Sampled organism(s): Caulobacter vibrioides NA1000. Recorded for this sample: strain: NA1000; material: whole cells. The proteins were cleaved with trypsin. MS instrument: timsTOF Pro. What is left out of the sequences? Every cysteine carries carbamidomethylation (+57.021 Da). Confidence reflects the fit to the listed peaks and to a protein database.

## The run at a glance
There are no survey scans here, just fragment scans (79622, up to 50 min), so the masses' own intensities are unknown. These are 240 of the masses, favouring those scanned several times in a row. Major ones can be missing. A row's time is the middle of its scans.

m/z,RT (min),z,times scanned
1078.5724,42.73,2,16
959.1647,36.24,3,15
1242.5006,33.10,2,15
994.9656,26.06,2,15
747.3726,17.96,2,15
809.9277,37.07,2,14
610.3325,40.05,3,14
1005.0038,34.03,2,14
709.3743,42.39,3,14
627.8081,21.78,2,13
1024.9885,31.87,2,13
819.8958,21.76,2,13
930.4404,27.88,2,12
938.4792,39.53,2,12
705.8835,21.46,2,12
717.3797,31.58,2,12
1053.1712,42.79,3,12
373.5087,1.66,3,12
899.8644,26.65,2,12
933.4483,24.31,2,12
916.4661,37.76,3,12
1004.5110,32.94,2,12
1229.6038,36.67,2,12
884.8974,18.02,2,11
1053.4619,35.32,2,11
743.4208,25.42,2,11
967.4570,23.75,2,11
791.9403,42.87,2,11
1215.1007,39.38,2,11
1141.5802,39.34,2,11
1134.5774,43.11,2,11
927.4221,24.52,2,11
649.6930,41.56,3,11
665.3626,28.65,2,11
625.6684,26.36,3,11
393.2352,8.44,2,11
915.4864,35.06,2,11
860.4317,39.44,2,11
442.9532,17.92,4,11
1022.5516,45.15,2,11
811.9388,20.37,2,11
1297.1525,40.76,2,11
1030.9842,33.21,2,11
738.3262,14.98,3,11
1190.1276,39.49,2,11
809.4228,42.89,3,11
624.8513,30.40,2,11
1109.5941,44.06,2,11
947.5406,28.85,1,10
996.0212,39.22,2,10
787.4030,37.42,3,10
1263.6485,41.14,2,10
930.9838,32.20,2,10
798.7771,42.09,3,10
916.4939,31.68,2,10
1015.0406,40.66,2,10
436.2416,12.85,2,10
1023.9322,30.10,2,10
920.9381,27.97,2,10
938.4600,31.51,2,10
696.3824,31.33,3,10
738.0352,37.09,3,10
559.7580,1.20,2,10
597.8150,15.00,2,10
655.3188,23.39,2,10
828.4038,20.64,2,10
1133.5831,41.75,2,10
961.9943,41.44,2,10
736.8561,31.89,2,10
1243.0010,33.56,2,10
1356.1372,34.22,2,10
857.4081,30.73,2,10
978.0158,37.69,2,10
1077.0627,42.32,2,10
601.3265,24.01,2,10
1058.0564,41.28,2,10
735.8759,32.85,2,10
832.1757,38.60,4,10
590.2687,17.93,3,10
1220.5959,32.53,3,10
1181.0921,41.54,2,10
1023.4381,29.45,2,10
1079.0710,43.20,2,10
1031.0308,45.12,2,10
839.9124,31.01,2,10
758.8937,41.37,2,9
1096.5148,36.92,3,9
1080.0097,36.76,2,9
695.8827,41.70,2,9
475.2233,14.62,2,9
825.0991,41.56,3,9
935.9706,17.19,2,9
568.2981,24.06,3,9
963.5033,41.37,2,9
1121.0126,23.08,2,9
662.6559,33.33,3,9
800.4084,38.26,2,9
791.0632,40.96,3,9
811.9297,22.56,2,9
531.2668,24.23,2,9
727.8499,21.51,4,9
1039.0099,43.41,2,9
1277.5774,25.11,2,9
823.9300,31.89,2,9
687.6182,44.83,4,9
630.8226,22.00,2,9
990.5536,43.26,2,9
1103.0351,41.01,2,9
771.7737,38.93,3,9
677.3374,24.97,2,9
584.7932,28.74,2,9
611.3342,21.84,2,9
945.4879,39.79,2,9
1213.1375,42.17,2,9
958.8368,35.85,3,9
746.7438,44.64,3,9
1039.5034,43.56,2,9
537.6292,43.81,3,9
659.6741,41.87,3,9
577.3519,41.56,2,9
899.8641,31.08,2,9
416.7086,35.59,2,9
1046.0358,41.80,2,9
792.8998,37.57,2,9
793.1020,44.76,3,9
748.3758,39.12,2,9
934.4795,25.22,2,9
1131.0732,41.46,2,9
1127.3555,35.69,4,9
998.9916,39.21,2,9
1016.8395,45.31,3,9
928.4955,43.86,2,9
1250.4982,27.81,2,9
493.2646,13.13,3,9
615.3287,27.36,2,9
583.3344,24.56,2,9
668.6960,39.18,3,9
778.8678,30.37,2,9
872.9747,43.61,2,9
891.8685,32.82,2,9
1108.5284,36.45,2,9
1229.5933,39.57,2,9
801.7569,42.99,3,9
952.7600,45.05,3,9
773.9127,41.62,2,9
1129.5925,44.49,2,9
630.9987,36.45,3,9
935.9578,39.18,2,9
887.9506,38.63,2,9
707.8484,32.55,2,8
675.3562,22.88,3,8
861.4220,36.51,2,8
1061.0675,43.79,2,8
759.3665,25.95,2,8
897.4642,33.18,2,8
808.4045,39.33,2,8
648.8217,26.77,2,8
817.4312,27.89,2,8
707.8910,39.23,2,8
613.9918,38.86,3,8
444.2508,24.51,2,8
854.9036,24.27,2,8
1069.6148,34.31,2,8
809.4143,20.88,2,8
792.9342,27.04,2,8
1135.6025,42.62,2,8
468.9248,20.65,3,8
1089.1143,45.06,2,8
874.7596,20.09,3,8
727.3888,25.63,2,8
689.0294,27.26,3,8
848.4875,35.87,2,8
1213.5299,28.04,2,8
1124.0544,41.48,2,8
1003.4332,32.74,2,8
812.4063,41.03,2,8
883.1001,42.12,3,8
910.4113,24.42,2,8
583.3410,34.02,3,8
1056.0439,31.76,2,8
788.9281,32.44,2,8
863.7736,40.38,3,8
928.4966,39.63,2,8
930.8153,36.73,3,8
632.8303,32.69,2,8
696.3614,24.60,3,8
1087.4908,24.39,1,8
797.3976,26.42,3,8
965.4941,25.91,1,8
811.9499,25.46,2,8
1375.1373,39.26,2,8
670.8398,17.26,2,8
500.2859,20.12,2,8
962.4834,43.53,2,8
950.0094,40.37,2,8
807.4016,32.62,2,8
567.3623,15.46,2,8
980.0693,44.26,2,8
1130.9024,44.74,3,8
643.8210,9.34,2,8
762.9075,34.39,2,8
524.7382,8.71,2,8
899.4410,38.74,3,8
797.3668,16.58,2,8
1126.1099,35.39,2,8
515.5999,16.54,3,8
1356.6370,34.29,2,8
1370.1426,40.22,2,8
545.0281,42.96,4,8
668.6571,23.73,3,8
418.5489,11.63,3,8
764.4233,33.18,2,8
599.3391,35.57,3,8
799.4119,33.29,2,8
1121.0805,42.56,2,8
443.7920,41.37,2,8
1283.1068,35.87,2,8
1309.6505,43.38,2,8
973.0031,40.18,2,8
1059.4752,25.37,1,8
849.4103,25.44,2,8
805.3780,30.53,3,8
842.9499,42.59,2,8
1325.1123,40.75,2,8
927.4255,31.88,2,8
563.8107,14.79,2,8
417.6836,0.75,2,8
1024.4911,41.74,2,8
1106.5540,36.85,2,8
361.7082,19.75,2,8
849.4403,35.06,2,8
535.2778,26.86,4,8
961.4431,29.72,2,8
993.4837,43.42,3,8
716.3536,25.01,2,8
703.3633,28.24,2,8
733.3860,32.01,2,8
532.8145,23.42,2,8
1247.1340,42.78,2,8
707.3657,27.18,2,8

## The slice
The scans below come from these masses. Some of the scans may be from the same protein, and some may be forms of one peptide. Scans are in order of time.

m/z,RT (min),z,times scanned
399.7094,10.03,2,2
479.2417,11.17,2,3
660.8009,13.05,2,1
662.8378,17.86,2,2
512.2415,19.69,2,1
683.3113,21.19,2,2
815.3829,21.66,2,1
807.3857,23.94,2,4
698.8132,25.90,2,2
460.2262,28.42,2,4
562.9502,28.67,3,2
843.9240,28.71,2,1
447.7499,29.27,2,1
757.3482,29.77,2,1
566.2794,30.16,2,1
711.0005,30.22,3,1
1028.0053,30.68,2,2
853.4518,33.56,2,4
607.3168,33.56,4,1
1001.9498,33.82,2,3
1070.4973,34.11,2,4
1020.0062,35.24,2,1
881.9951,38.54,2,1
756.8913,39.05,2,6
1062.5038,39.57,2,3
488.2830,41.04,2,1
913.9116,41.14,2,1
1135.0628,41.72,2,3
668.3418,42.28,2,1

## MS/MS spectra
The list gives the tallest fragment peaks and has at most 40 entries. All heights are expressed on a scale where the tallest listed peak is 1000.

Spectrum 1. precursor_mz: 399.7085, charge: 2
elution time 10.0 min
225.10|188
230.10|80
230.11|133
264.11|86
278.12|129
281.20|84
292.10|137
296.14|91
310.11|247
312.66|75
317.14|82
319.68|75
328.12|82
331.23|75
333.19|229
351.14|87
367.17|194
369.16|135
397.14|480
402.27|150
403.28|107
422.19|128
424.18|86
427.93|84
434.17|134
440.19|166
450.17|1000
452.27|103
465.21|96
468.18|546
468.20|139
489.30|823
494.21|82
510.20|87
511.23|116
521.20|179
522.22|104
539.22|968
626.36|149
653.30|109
Matches: {"DGHSAALK": "99%"}
Source protein: 1-acyl-sn-glycerol-3-phosphate acyltransferase (CCNA_02302, A0A0H3CA30)
Ions assigned: 331.23 -> y3; 402.27 -> y4; 489.30 -> y5; 626.36 -> y6; 310.11 -> b3; 397.14 -> b4; 468.18 -> b5; 539.22 -> b6; 333.19 -> y7-H2O^2+; 292.10 -> b3-H2O; 450.17 -> b5-H2O; 521.20 -> b6-H2O; 440.19 -> a5; 296.14 -> int HSA; 367.17 -> int HSAA

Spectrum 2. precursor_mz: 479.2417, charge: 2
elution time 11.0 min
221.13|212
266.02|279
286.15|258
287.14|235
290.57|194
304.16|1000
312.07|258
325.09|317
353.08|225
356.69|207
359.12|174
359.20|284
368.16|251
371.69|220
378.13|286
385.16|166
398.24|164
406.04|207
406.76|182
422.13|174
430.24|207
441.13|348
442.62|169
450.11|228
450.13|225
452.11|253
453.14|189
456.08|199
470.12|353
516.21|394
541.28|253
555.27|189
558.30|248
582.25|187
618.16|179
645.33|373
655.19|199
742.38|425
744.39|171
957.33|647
Matches: {"QSPSQASPR": "99%"}
Source protein: TonB-dependent receptor (CCNA_01585, A0A0H3C7T0)
Ions assigned: 359.20 -> y3; 430.24 -> y4; 558.30 -> y5; 645.33 -> y6; 742.38 -> y7; 371.69 -> y7^2+; 541.28 -> y5-NH3; 582.25 -> b6-NH3

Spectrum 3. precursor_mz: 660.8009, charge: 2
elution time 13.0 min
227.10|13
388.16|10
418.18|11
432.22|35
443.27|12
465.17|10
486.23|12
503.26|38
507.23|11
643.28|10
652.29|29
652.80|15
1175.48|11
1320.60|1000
Matches: {"RDDCTGLAGGGNK": "60%"}
Source protein: D-cysteine desulfhydrase (CCNA_02112, A0A0H3CB47), if the peptide is right
Ions assigned: 432.22 -> y5; 503.26 -> y6; 486.23 -> y6-NH3; 652.29 -> p-NH3^2+; 1320.60 -> p

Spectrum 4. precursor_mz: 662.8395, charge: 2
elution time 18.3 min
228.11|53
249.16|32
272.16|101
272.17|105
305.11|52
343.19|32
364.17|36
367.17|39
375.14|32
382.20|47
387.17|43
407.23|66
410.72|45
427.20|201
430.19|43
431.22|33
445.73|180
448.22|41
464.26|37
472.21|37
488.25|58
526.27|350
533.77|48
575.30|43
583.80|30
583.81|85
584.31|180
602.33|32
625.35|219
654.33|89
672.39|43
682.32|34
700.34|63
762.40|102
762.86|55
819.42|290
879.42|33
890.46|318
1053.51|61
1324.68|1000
Matches: {"SALYAGHVVHDR": "99%"}
Source protein: Ribosomal-protein-alanine acetyltransferase (CCNA_02682, A0A0H3CB59)
Ions assigned: 427.20 -> y3; 526.27 -> y4; 625.35 -> y5; 762.40 -> y6; 819.42 -> y7; 890.46 -> y8; 445.73 -> y8^2+; 1053.51 -> y9; 583.81 -> y10^2+; 272.16 -> b3; 700.34 -> b7; 575.30 -> y10-NH3^2+; 488.25 -> b5-H2O; 682.32 -> b7-H2O; 654.33 -> p-NH3^2+; 1324.68 -> p

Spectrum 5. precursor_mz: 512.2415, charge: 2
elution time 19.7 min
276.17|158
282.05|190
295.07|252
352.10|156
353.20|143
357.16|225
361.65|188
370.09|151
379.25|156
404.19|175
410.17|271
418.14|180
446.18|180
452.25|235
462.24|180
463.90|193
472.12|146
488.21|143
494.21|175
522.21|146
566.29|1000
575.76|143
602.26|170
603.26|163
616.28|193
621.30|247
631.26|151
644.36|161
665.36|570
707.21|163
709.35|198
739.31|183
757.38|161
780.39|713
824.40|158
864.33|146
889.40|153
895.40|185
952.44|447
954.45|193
Matches: {"AGDDVNTGFK": "99%"}
Source protein: TonB-dependent receptor (CCNA_01585, A0A0H3C7T0)
Ions assigned: 452.25 -> y4; 566.29 -> y5; 665.36 -> y6; 780.39 -> y7; 952.44 -> y9

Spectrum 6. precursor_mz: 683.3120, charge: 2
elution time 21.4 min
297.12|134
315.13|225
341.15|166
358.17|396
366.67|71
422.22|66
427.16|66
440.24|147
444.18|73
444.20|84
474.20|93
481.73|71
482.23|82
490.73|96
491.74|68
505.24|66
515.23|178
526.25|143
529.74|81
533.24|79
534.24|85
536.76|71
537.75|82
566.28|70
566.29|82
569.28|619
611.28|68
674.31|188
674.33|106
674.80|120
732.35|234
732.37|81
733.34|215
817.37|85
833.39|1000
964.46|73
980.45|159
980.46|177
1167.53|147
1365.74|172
Matches: {"AGADAFTYEQHR": "99%"}
Source protein: TonB-dependent receptor (CCNA_01585, A0A0H3C7T0)
Ions assigned: 440.24 -> y3; 569.28 -> y4; 732.35 -> y5; 833.39 -> y6; 980.46 -> y7; 490.73 -> y7^2+; 526.25 -> y8^2+; 315.13 -> b4; 533.24 -> b6; 481.73 -> y7-H2O^2+; 297.12 -> b4-H2O; 515.23 -> b6-H2O; 505.24 -> a6; 674.31 -> p-H2O^2+; 674.80 -> p-NH3^2+; 482.23 -> y7-H2O^2+ isotope

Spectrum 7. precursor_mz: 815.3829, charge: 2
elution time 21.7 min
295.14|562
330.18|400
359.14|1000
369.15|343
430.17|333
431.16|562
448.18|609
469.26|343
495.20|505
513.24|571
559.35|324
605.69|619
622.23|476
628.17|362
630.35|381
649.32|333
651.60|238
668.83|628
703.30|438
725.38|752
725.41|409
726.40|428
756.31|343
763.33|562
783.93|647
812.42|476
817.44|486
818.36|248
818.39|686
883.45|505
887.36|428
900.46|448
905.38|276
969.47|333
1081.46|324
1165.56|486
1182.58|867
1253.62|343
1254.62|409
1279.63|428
Matches: {"M[+15.9949]QTAPDASSPPIENR": "90%"}
Source protein: Undecaprenyl-phosphomannose:protein mannosyltransferase (CCNA_00209, A0A0H3C413)
Ions assigned: 725.38 -> y6; 812.42 -> y7; 1182.58 -> y11; 1253.62 -> y12; 448.18 -> b4; 905.38 -> b9; 1165.56 -> y11-NH3; 668.83 -> y13-H2O^2+; 359.14 -> b3-H2O; 430.17 -> b4-H2O; 431.16 -> b4-NH3; 887.36 -> b9-H2O; 1081.46 -> b11-H2O; 1254.62 -> y12 isotope

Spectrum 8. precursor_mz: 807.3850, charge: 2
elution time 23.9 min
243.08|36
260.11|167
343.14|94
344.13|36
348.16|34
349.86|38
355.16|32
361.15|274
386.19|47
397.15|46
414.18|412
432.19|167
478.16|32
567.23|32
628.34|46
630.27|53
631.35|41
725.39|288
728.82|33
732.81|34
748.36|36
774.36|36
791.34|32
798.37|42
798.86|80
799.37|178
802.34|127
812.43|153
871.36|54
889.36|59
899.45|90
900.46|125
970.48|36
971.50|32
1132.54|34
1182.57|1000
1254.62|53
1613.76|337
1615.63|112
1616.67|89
Compared with scan 7, this peptide measures about 16.00 Da lighter. Recurring here: that scan's y6, y7 and y11. Moved by the same mass: that scan's b4 to 432.19.
Matches: {"MQTAPDASSPPIENR": "99%"}
Source protein: Undecaprenyl-phosphomannose:protein mannosyltransferase (CCNA_00209, A0A0H3C413)
Ions assigned: 628.34 -> y5; 725.39 -> y6; 812.43 -> y7; 899.45 -> y8; 1182.57 -> y11; 260.11 -> b2; 361.15 -> b3; 432.19 -> b4; 802.34 -> b8; 243.08 -> b2-NH3; 343.14 -> b3-H2O; 344.13 -> b3-NH3; 414.18 -> b4-H2O; 871.36 -> b9-H2O; 798.37 -> p-H2O^2+; 798.86 -> p-NH3^2+; 1613.76 -> p

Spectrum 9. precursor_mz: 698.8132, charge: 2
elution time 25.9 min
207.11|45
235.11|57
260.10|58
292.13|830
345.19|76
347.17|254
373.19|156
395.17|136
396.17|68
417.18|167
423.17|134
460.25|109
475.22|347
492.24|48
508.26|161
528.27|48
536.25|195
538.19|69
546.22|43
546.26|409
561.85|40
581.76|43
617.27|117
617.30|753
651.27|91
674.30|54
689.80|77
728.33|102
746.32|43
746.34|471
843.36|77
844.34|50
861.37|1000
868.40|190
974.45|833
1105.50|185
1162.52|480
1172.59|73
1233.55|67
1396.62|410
Matches: {"YAGMIDEAAGQDR": "99%"}
Source protein: Polar localization protein TipN (tipN, A0A0H3C899)
Ions assigned: 475.22 -> y4; 546.26 -> y5; 617.30 -> y6; 746.34 -> y7; 861.37 -> y8; 974.45 -> y9; 1105.50 -> y10; 1162.52 -> y11; 581.76 -> y11^2+; 1233.55 -> y12; 617.27 -> y12^2+; 235.11 -> b2; 292.13 -> b3; 423.17 -> b4; 536.25 -> b5; 728.33 -> y7-H2O; 843.36 -> y8-H2O; 844.34 -> y8-NH3; 207.11 -> a2; 395.17 -> a4; 508.26 -> a5; 689.80 -> p-H2O^2+; 1396.62 -> p; 373.19 -> int AGMI; 417.18 -> int GMID

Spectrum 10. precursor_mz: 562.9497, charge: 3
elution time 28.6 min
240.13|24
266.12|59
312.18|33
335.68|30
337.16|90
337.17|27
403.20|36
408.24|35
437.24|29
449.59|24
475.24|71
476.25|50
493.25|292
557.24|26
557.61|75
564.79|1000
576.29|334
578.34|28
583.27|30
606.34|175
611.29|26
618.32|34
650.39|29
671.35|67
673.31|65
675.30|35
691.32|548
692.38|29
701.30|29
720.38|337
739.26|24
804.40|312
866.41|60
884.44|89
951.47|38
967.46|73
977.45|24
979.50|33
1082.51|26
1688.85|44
Matches: {"HQAVGLNYIDTYHR": "99%"}
Source protein: Quinone oxidoreductase (qor, A0A0H3CEK4)
Ions assigned: 312.18 -> y2; 475.24 -> y3; 576.29 -> y4; 691.32 -> y5; 804.40 -> y6; 967.46 -> y7; 266.12 -> b2; 337.16 -> b3; 493.25 -> b5; 606.34 -> b6; 720.38 -> b7; 673.31 -> y5-H2O; 866.41 -> b8-NH3; 979.50 -> b9-NH3; 578.34 -> a6; 692.38 -> a7

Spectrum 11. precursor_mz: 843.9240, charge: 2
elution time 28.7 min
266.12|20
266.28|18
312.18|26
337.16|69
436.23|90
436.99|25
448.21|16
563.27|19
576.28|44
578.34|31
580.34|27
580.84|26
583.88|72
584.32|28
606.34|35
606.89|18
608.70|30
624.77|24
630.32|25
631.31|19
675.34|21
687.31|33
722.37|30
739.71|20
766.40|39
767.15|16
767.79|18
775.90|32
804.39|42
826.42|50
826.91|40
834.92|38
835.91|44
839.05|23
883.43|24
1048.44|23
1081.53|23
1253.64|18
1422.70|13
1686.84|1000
The same neutral mass as scan 10, at another charge and at about the same time. Recurring here: that scan's b2, b3, b6, y2, y4 and y6.
Matches: {"HQAVGLNYIDTYHR": "99%"}
Source protein: Quinone oxidoreductase (qor, A0A0H3CEK4)
Ions assigned: 312.18 -> y2; 576.28 -> y4; 804.39 -> y6; 266.12 -> b2; 337.16 -> b3; 436.23 -> b4; 606.34 -> b6; 883.43 -> b8; 834.92 -> p-H2O^2+

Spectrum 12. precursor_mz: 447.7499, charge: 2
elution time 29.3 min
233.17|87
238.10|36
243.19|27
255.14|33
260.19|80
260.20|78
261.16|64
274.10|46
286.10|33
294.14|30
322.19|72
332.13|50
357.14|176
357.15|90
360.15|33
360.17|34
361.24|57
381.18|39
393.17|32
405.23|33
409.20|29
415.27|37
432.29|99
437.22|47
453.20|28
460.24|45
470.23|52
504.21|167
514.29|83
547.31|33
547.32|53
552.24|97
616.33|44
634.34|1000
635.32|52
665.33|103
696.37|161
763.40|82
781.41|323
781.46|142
Matches: {"LFSDATLK": "99%"}
Source protein: Polar localization protein TipN (tipN, A0A0H3C899)
Ions assigned: 260.20 -> y2; 361.24 -> y3; 432.29 -> y4; 547.31 -> y5; 634.34 -> y6; 781.41 -> y7; 261.16 -> b2; 635.32 -> b6; 616.33 -> y6-H2O; 763.40 -> y7-H2O; 233.17 -> a2; 274.10 -> int SDA

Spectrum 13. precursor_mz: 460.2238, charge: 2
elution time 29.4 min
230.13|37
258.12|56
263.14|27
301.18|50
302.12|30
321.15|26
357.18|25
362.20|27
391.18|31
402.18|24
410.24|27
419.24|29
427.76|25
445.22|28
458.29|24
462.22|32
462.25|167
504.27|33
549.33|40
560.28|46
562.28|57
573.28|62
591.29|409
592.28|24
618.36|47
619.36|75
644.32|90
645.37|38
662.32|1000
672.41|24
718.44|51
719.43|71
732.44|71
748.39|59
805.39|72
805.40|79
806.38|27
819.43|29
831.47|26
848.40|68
Matches: {"AWAETWR": "99%"}
Source protein: O-antigen acetylase (CCNA_00353, A0A0H3C538)
Ions assigned: 462.25 -> y3; 591.29 -> y4; 662.32 -> y5; 848.40 -> y6; 258.12 -> b2; 445.22 -> y3-NH3; 573.28 -> y4-H2O; 644.32 -> y5-H2O; 230.13 -> a2

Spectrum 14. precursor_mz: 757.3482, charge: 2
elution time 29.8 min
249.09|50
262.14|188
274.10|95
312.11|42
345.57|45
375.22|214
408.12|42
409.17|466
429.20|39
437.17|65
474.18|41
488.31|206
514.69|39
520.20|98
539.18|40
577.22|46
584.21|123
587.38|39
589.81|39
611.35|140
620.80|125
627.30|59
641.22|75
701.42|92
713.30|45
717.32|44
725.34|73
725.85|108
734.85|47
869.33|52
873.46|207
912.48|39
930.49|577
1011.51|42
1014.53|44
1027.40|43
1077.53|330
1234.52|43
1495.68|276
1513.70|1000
Matches: {"ASDYM[+15.9949]GN[+0.9840]GNVLLDK": "90%"}
Source protein: D-cysteine desulfhydrase (CCNA_02112, A0A0H3CB47)
Ions assigned: 262.14 -> y2; 375.22 -> y3; 488.31 -> y4; 587.38 -> y5; 701.42 -> y6; 873.46 -> y8; 930.49 -> y9; 1077.53 -> y10; 620.80 -> y11^2+; 274.10 -> b3; 437.17 -> b4; 584.21 -> b5; 641.22 -> b6; 912.48 -> y9-H2O; 520.20 -> b5-CH4SO; 1234.52 -> b12-H2O; 409.17 -> a4; 725.34 -> p-CH4SO^2+; 1513.70 -> p; 725.85 -> p-CH4SO^2+ isotope

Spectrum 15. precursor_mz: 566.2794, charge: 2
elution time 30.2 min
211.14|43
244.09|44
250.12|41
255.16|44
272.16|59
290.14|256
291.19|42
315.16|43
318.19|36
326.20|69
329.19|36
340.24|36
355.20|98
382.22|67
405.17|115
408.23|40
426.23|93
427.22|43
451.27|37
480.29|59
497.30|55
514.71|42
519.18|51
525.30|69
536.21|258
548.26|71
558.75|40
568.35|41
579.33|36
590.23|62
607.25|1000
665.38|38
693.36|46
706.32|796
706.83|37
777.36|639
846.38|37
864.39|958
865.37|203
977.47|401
Matches: {"GPLSAVAMDDR": "99%"}
Source protein: Undecaprenyl-phosphomannose:protein mannosyltransferase (CCNA_00209, A0A0H3C413)
Ions assigned: 290.14 -> y2; 405.17 -> y3; 536.21 -> y4; 607.25 -> y5; 706.32 -> y6; 777.36 -> y7; 864.39 -> y8; 977.47 -> y9; 355.20 -> b4; 426.23 -> b5; 525.30 -> b6; 519.18 -> y4-NH3; 590.23 -> y5-NH3; 846.38 -> y8-H2O; 408.23 -> b5-H2O; 211.14 -> int PL; 272.16 -> int LSA

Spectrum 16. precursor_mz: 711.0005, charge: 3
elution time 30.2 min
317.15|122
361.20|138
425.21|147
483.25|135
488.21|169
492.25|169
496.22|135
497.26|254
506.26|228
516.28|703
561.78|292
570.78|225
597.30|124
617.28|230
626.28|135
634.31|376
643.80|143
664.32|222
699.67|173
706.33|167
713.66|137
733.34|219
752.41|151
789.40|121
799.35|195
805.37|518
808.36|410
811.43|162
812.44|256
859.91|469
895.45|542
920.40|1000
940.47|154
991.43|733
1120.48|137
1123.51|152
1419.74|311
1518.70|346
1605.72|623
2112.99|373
Matches: {"KQTGTPPTEAEADGNWSWR": "99%"}
Source protein: Polar localization protein TipN (tipN, A0A0H3C899)
Ions assigned: 361.20 -> y2; 634.31 -> y4; 805.37 -> y6; 920.40 -> y7; 991.43 -> y8; 496.22 -> y8^2+; 1120.48 -> y9; 808.36 -> y14^2+; 516.28 -> b5; 811.43 -> b8; 940.47 -> b9; 506.26 -> b10^2+; 570.78 -> b11^2+; 617.28 -> y4-NH3; 799.35 -> y14-H2O^2+; 497.26 -> b10-H2O^2+; 1123.51 -> b11-NH3; 561.78 -> b11-H2O^2+; 597.30 -> b12-H2O^2+

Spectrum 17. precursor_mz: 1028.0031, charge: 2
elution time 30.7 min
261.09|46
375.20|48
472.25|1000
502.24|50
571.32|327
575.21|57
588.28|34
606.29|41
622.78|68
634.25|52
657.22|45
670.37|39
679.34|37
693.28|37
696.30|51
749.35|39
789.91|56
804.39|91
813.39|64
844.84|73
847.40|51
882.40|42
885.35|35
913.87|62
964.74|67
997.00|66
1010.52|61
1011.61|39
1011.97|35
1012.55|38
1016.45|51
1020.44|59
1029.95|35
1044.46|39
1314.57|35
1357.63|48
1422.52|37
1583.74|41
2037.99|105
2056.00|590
Matches: {"VAYNGTM[+15.9949]GAYAQAAVVPAER": "90%"}
Source protein: Quinone oxidoreductase (qor, A0A0H3CEK4)
Ions assigned: 375.20 -> y3; 472.25 -> y4; 571.32 -> y5; 804.39 -> y16^2+; 606.29 -> b6; 1044.46 -> b10; 1314.57 -> b13; 1583.74 -> b16; 588.28 -> b6-H2O; 1016.45 -> a10

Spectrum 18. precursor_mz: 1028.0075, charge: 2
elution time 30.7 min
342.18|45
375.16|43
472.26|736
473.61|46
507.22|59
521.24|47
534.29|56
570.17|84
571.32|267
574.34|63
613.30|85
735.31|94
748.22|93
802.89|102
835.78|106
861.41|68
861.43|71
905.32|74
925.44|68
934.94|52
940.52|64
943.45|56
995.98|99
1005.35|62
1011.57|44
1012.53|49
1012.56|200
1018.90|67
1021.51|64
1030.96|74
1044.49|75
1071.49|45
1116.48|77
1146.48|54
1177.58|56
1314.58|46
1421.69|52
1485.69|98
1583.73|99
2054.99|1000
Same precursor as scan 17 and at about the same time. Shared peaks include scan 17's b13, b16, y4 and y5.
Matches: {"VAYNGTM[+15.9949]GAYAQAAVVPAER": "90%"}
Source protein: Quinone oxidoreductase (qor, A0A0H3CEK4)
Ions assigned: 472.26 -> y4; 571.32 -> y5; 940.52 -> y9; 1011.57 -> y10; 861.41 -> y17^2+; 1314.58 -> b13; 1583.73 -> b16; 735.31 -> b7-H2O; 2054.99 -> p; 342.18 -> int AQAA

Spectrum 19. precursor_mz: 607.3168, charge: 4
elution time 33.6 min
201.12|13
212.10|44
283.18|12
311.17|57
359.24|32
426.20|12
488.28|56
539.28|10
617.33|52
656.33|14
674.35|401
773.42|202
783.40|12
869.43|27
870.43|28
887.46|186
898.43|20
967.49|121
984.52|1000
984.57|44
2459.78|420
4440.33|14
Matches: no confident match
A peptide near this m/z would explain some peaks: DIPNVGEEALR, charge 2, m/z 606.81; its peaks: 359.24 -> y3; 488.28 -> y4; 539.28 -> b5; 617.33 -> y5; 674.35 -> y6; 773.42 -> y7; 887.46 -> y8; 984.52 -> y9

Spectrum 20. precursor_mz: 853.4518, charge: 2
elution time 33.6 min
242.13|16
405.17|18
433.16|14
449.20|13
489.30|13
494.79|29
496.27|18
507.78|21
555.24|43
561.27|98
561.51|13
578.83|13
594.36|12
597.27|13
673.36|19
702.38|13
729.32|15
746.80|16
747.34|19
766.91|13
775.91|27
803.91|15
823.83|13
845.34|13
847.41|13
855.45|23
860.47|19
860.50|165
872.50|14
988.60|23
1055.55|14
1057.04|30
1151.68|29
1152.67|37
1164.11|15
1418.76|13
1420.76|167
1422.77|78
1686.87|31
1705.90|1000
Matches: {"VGEPGDYKPGIAALYR": "90%"}
Source protein: 1-acyl-sn-glycerol-3-phosphate acyltransferase (CCNA_02302, A0A0H3CA30)
Ions assigned: 860.50 -> y8; 988.60 -> y9; 494.79 -> y9^2+; 1151.68 -> y10; 1420.76 -> y13; 803.91 -> y15^2+; 555.24 -> b6; 702.38 -> y13-NH3^2+; 1705.90 -> p

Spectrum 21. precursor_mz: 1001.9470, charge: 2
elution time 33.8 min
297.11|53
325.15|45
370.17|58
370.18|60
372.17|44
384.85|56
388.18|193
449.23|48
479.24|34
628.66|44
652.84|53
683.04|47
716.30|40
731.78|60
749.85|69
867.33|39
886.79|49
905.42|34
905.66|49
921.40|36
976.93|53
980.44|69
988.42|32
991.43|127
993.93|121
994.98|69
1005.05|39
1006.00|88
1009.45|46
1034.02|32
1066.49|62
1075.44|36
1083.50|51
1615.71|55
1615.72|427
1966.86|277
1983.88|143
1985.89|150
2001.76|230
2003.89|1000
Matches: {"QTGTPPTEAEADGNWSWR": "60%"}
Source protein: Polar localization protein TipN (tipN, A0A0H3C899), if the peptide is right
Ions assigned: 991.43 -> y8; 1615.71 -> y14; 388.18 -> b4; 1083.50 -> b11; 370.17 -> b4-H2O; 1066.49 -> b11-NH3

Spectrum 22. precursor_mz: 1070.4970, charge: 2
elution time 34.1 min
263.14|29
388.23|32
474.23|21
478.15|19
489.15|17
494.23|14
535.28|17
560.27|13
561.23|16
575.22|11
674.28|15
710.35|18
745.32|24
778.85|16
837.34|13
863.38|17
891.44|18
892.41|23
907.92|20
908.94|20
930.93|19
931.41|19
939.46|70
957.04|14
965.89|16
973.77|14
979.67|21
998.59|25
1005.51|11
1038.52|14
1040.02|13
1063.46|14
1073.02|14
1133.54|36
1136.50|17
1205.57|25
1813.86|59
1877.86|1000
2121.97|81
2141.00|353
Matches: {"YVPGGTDM[+15.9949]VAELDSTAENVR": "90%"}
Source protein: D-cysteine desulfhydrase (CCNA_02112, A0A0H3CB47)
Ions assigned: 388.23 -> y3; 1133.54 -> y10; 1877.86 -> y18; 263.14 -> b2; 474.23 -> b5; 837.34 -> b8; 1136.50 -> b11

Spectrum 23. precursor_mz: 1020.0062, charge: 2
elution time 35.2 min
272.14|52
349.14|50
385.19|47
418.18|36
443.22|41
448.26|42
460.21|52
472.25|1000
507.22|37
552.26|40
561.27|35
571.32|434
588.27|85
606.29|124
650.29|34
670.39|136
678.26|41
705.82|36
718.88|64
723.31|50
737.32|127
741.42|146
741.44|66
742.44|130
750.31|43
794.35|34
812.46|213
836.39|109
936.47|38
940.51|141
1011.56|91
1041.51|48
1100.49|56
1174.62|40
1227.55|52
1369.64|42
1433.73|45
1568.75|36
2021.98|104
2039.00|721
Relative to scan 17, the neutral mass is about 15.99 Da lighter. Recurring here: scan 17's b6, y4 and y5.
Matches: {"VAYNGTMGAYAQAAVVPAER": "99%"}
Source protein: Quinone oxidoreductase (qor, A0A0H3CEK4)
Ions assigned: 472.25 -> y4; 571.32 -> y5; 670.39 -> y6; 741.42 -> y7; 812.46 -> y8; 940.51 -> y9; 1011.56 -> y10; 1174.62 -> y11; 1433.73 -> y14; 606.29 -> b6; 737.32 -> b7; 794.35 -> b8; 1227.55 -> b12; 588.27 -> b6-H2O; 2039.00 -> p

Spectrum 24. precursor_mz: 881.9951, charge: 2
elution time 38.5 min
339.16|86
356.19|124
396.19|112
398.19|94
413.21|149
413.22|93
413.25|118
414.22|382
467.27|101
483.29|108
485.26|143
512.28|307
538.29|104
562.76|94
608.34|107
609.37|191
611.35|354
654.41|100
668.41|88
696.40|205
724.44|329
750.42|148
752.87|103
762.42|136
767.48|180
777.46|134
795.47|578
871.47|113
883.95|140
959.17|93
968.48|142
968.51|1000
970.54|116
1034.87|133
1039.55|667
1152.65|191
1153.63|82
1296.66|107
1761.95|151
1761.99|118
Matches: {"AGVQGVVLAPPLGESAAAR": "90%"}
Source protein: SalR-family ligand-binding transcriptional regulator (CCNA_02440, A0A0H3CAN1)
Ions assigned: 871.47 -> y9; 968.51 -> y10; 1039.55 -> y11; 1152.65 -> y12; 356.19 -> b4; 413.21 -> b5; 512.28 -> b6; 611.35 -> b7; 724.44 -> b8; 795.47 -> b9; 339.16 -> b4-NH3; 396.19 -> b5-NH3; 777.46 -> b9-H2O; 767.48 -> a9

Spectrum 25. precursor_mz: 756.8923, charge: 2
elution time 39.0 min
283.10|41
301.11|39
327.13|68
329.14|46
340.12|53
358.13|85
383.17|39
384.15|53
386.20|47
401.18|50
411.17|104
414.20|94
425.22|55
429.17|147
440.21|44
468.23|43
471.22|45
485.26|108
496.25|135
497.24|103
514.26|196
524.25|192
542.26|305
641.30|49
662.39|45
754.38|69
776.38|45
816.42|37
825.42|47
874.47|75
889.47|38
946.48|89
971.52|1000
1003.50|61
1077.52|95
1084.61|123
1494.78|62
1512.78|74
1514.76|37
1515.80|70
Matches: {"GQENLPAGACIIAAK": "60%"}
Source protein: a variant or close relative of 1-acyl-sn-glycerol-3-phosphate acyltransferase (CCNA_01932, A0A0H3C7S4), if the peptide is right
Ions assigned: 874.47 -> y9; 971.52 -> y10; 1084.61 -> y11; 429.17 -> b4; 542.26 -> b5; 411.17 -> b4-H2O; 524.25 -> b5-H2O; 514.26 -> a5; 1512.78 -> p

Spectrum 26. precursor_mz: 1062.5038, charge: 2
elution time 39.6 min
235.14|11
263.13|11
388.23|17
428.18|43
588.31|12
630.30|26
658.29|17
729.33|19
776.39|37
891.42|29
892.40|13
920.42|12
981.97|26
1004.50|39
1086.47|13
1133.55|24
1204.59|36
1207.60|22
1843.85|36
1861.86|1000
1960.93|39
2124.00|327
Relative to scan 22, the neutral mass is about 15.99 Da lighter. Shared peaks include scan 22's y3 and y10. Moved by the same mass: scan 22's y18 to 1861.86.
Matches: {"YVPGGTDMVAELDSTAENVR": "90%"}
Source protein: D-cysteine desulfhydrase (CCNA_02112, A0A0H3CB47)
Ions assigned: 388.23 -> y3; 588.31 -> y5; 776.39 -> y7; 891.42 -> y8; 1004.50 -> y9; 1133.55 -> y10; 1204.59 -> y11; 1861.86 -> y18; 1960.93 -> y19; 920.42 -> b9; 1843.85 -> y18-H2O; 235.14 -> a2; 2124.00 -> p; 428.18 -> int PGGTD

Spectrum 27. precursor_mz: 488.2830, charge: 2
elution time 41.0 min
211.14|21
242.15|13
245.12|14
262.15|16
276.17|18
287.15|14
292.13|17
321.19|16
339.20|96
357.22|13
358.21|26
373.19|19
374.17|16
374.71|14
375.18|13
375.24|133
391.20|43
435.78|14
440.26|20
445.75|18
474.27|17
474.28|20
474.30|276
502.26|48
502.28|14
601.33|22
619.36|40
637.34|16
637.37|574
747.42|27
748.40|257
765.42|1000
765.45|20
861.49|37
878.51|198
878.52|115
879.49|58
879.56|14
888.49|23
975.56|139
Matches: not identified

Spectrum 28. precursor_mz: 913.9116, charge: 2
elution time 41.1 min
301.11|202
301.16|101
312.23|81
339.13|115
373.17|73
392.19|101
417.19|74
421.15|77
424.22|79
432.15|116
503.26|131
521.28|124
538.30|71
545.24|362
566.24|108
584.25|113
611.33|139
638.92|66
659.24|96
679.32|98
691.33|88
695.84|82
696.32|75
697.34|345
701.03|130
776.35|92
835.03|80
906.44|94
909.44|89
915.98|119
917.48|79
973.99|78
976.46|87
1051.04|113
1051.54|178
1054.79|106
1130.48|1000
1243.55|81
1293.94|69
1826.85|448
Matches: {"MFGTFIPEVDEEPCR": "60%"}
Source protein: Sterol desaturase family protein (CCNA_01511, A0A0H3C7J1), if the peptide is right
Ions assigned: 1130.48 -> y9; 1243.55 -> y10; 584.25 -> b5; 697.34 -> b6; 566.24 -> b5-H2O; 679.32 -> b6-H2O

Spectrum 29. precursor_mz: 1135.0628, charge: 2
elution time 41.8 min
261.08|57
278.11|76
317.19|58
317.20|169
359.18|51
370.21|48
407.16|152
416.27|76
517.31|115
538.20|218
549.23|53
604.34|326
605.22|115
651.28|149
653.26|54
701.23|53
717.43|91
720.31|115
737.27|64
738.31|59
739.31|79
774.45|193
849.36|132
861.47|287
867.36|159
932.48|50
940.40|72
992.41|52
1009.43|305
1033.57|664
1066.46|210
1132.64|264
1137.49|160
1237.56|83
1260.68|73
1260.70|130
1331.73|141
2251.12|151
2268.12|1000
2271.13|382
Matches: {"NYEMLSEAAGAVTASGISTVAAR": "99%"}
Source protein: Polar localization protein TipN (tipN, A0A0H3C899)
Ions assigned: 317.20 -> y3; 517.31 -> y5; 604.34 -> y6; 717.43 -> y7; 774.45 -> y8; 861.47 -> y9; 1033.57 -> y11; 1132.64 -> y12; 1260.70 -> y14; 1331.73 -> y15; 278.11 -> b2; 407.16 -> b3; 538.20 -> b4; 651.28 -> b5; 738.31 -> b6; 867.36 -> b7; 1009.43 -> b9; 1066.46 -> b10; 1137.49 -> b11; 261.08 -> b2-NH3; 992.41 -> b9-NH3

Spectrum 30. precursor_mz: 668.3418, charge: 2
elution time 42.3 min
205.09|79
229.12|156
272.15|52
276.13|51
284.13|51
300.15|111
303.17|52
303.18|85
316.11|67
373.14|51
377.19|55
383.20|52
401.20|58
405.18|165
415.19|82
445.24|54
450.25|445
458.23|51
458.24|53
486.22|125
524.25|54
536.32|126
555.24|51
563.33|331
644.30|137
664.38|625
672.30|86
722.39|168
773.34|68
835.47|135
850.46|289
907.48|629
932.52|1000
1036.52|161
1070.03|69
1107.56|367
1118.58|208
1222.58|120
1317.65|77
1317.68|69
Matches: {"LDAEGWTLFGAR": "99%"}
Source protein: Myo-inositol catabolism protein IolE (iolE, A0A0H3C7Q5)
Ions assigned: 303.18 -> y3; 450.25 -> y4; 563.33 -> y5; 664.38 -> y6; 850.46 -> y7; 907.48 -> y8; 1036.52 -> y9; 1107.56 -> y10; 1222.58 -> y11; 229.12 -> b2; 300.15 -> b3; 486.22 -> b5; 672.30 -> b6; 773.34 -> b7; 445.24 -> y8-H2O^2+; 644.30 -> a6; 316.11 -> int DAE
Looks chimeric with: AFGEPLGEFLTR, charge 2, m/z 668.85; its peaks: 276.13 -> b3; 405.18 -> b4; 536.32 -> y4; 722.39 -> y6; 835.47 -> y7; 932.52 -> y8; 1118.58 -> y10

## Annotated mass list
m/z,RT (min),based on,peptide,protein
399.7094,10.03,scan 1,DGHSAALK,1-acyl-sn-glycerol-3-phosphate acyltransferase (A0A0H3CA30)
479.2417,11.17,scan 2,QSPSQASPR,TonB-dependent receptor (A0A0H3C7T0)
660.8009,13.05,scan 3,RDDCTGLAGGGNK (uncertain),"D-cysteine desulfhydrase (A0A0H3CB47), if the peptide is right"
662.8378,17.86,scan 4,SALYAGHVVHDR,Ribosomal-protein-alanine acetyltransferase (A0A0H3CB59)
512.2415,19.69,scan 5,AGDDVNTGFK,TonB-dependent receptor (A0A0H3C7T0)
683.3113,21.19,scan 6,AGADAFTYEQHR,TonB-dependent receptor (A0A0H3C7T0)
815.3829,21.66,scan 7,M[+15.9949]QTAPDASSPPIENR,Undecaprenyl-phosphomannose:protein mannosyltransferase (A0A0H3C413)
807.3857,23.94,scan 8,MQTAPDASSPPIENR,Undecaprenyl-phosphomannose:protein mannosyltransferase (A0A0H3C413)
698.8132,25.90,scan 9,YAGMIDEAAGQDR,tipN
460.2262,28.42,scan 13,AWAETWR,O-antigen acetylase (A0A0H3C538)
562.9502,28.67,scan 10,HQAVGLNYIDTYHR,qor
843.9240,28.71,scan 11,HQAVGLNYIDTYHR,qor
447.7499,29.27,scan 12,LFSDATLK,tipN
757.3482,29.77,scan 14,ASDYM[+15.9949]GN[+0.9840]GNVLLDK,D-cysteine desulfhydrase (A0A0H3CB47)
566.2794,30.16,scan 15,GPLSAVAMDDR,Undecaprenyl-phosphomannose:protein mannosyltransferase (A0A0H3C413)
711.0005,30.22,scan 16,KQTGTPPTEAEADGNWSWR,tipN
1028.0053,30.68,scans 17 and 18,VAYNGTM[+15.9949]GAYAQAAVVPAER,qor
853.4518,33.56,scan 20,VGEPGDYKPGIAALYR,1-acyl-sn-glycerol-3-phosphate acyltransferase (A0A0H3CA30)
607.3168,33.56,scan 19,unassigned,-
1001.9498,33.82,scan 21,QTGTPPTEAEADGNWSWR (uncertain),"tipN, if the peptide is right"
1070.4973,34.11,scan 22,YVPGGTDM[+15.9949]VAELDSTAENVR,D-cysteine desulfhydrase (A0A0H3CB47)
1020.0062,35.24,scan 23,VAYNGTMGAYAQAAVVPAER,qor
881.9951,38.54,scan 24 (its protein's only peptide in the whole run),AGVQGVVLAPPLGESAAAR,SalR-family ligand-binding transcriptional regulator (A0A0H3CAN1) (rests on one peptide)
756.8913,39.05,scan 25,GQENLPAGACIIAAK (uncertain),"a variant or close relative of 1-acyl-sn-glycerol-3-phosphate acyltransferase (A0A0H3C7S4), if the peptide is right"
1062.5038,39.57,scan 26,YVPGGTDMVAELDSTAENVR,D-cysteine desulfhydrase (A0A0H3CB47)
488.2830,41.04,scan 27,unassigned,-
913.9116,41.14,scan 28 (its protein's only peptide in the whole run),MFGTFIPEVDEEPCR (uncertain),"Sterol desaturase family protein (A0A0H3C7J1), if the peptide is right (rests on one peptide)"
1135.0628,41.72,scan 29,NYEMLSEAAGAVTASGISTVAAR,tipN
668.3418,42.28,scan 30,LDAEGWTLFGAR,iolE

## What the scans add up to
- Scans 1 and 20: 2 peptides of 1-acyl-sn-glycerol-3-phosphate acyltransferase (CCNA_02302, A0A0H3CA30). These scans cover residues 122-129 and 156-171 of its 236 residues.
- Scans 2, 5 and 6: 3 peptides of TonB-dependent receptor (CCNA_01585, A0A0H3C7T0). These scans cover residues 359-370, 452-460 and 625-634 of its 693 residues.
- Scans 7, 8 and 15: 2 peptides of Undecaprenyl-phosphomannose:protein mannosyltransferase (CCNA_00209, A0A0H3C413). These scans cover residues 1-15 and 399-409 of its 524 residues.
- Scans 9, 12, 16 and 29: 4 peptides of Polar localization protein TipN (tipN, A0A0H3C899). These scans cover residues 651-673, 733-751, 825-832 and 842-854 of its 882 residues. Scan 21 may belong here too.
- Scans 10, 11, 17, 18 and 23: 2 peptides of Quinone oxidoreductase (qor, A0A0H3CEK4). These scans cover residues 34-47 and 83-102 of its 321 residues.
- Scans 14, 22 and 26: 2 peptides of D-cysteine desulfhydrase (CCNA_02112, A0A0H3CB47). These scans cover residues 104-117 and 125-144 of its 333 residues. Scan 3 may belong here too.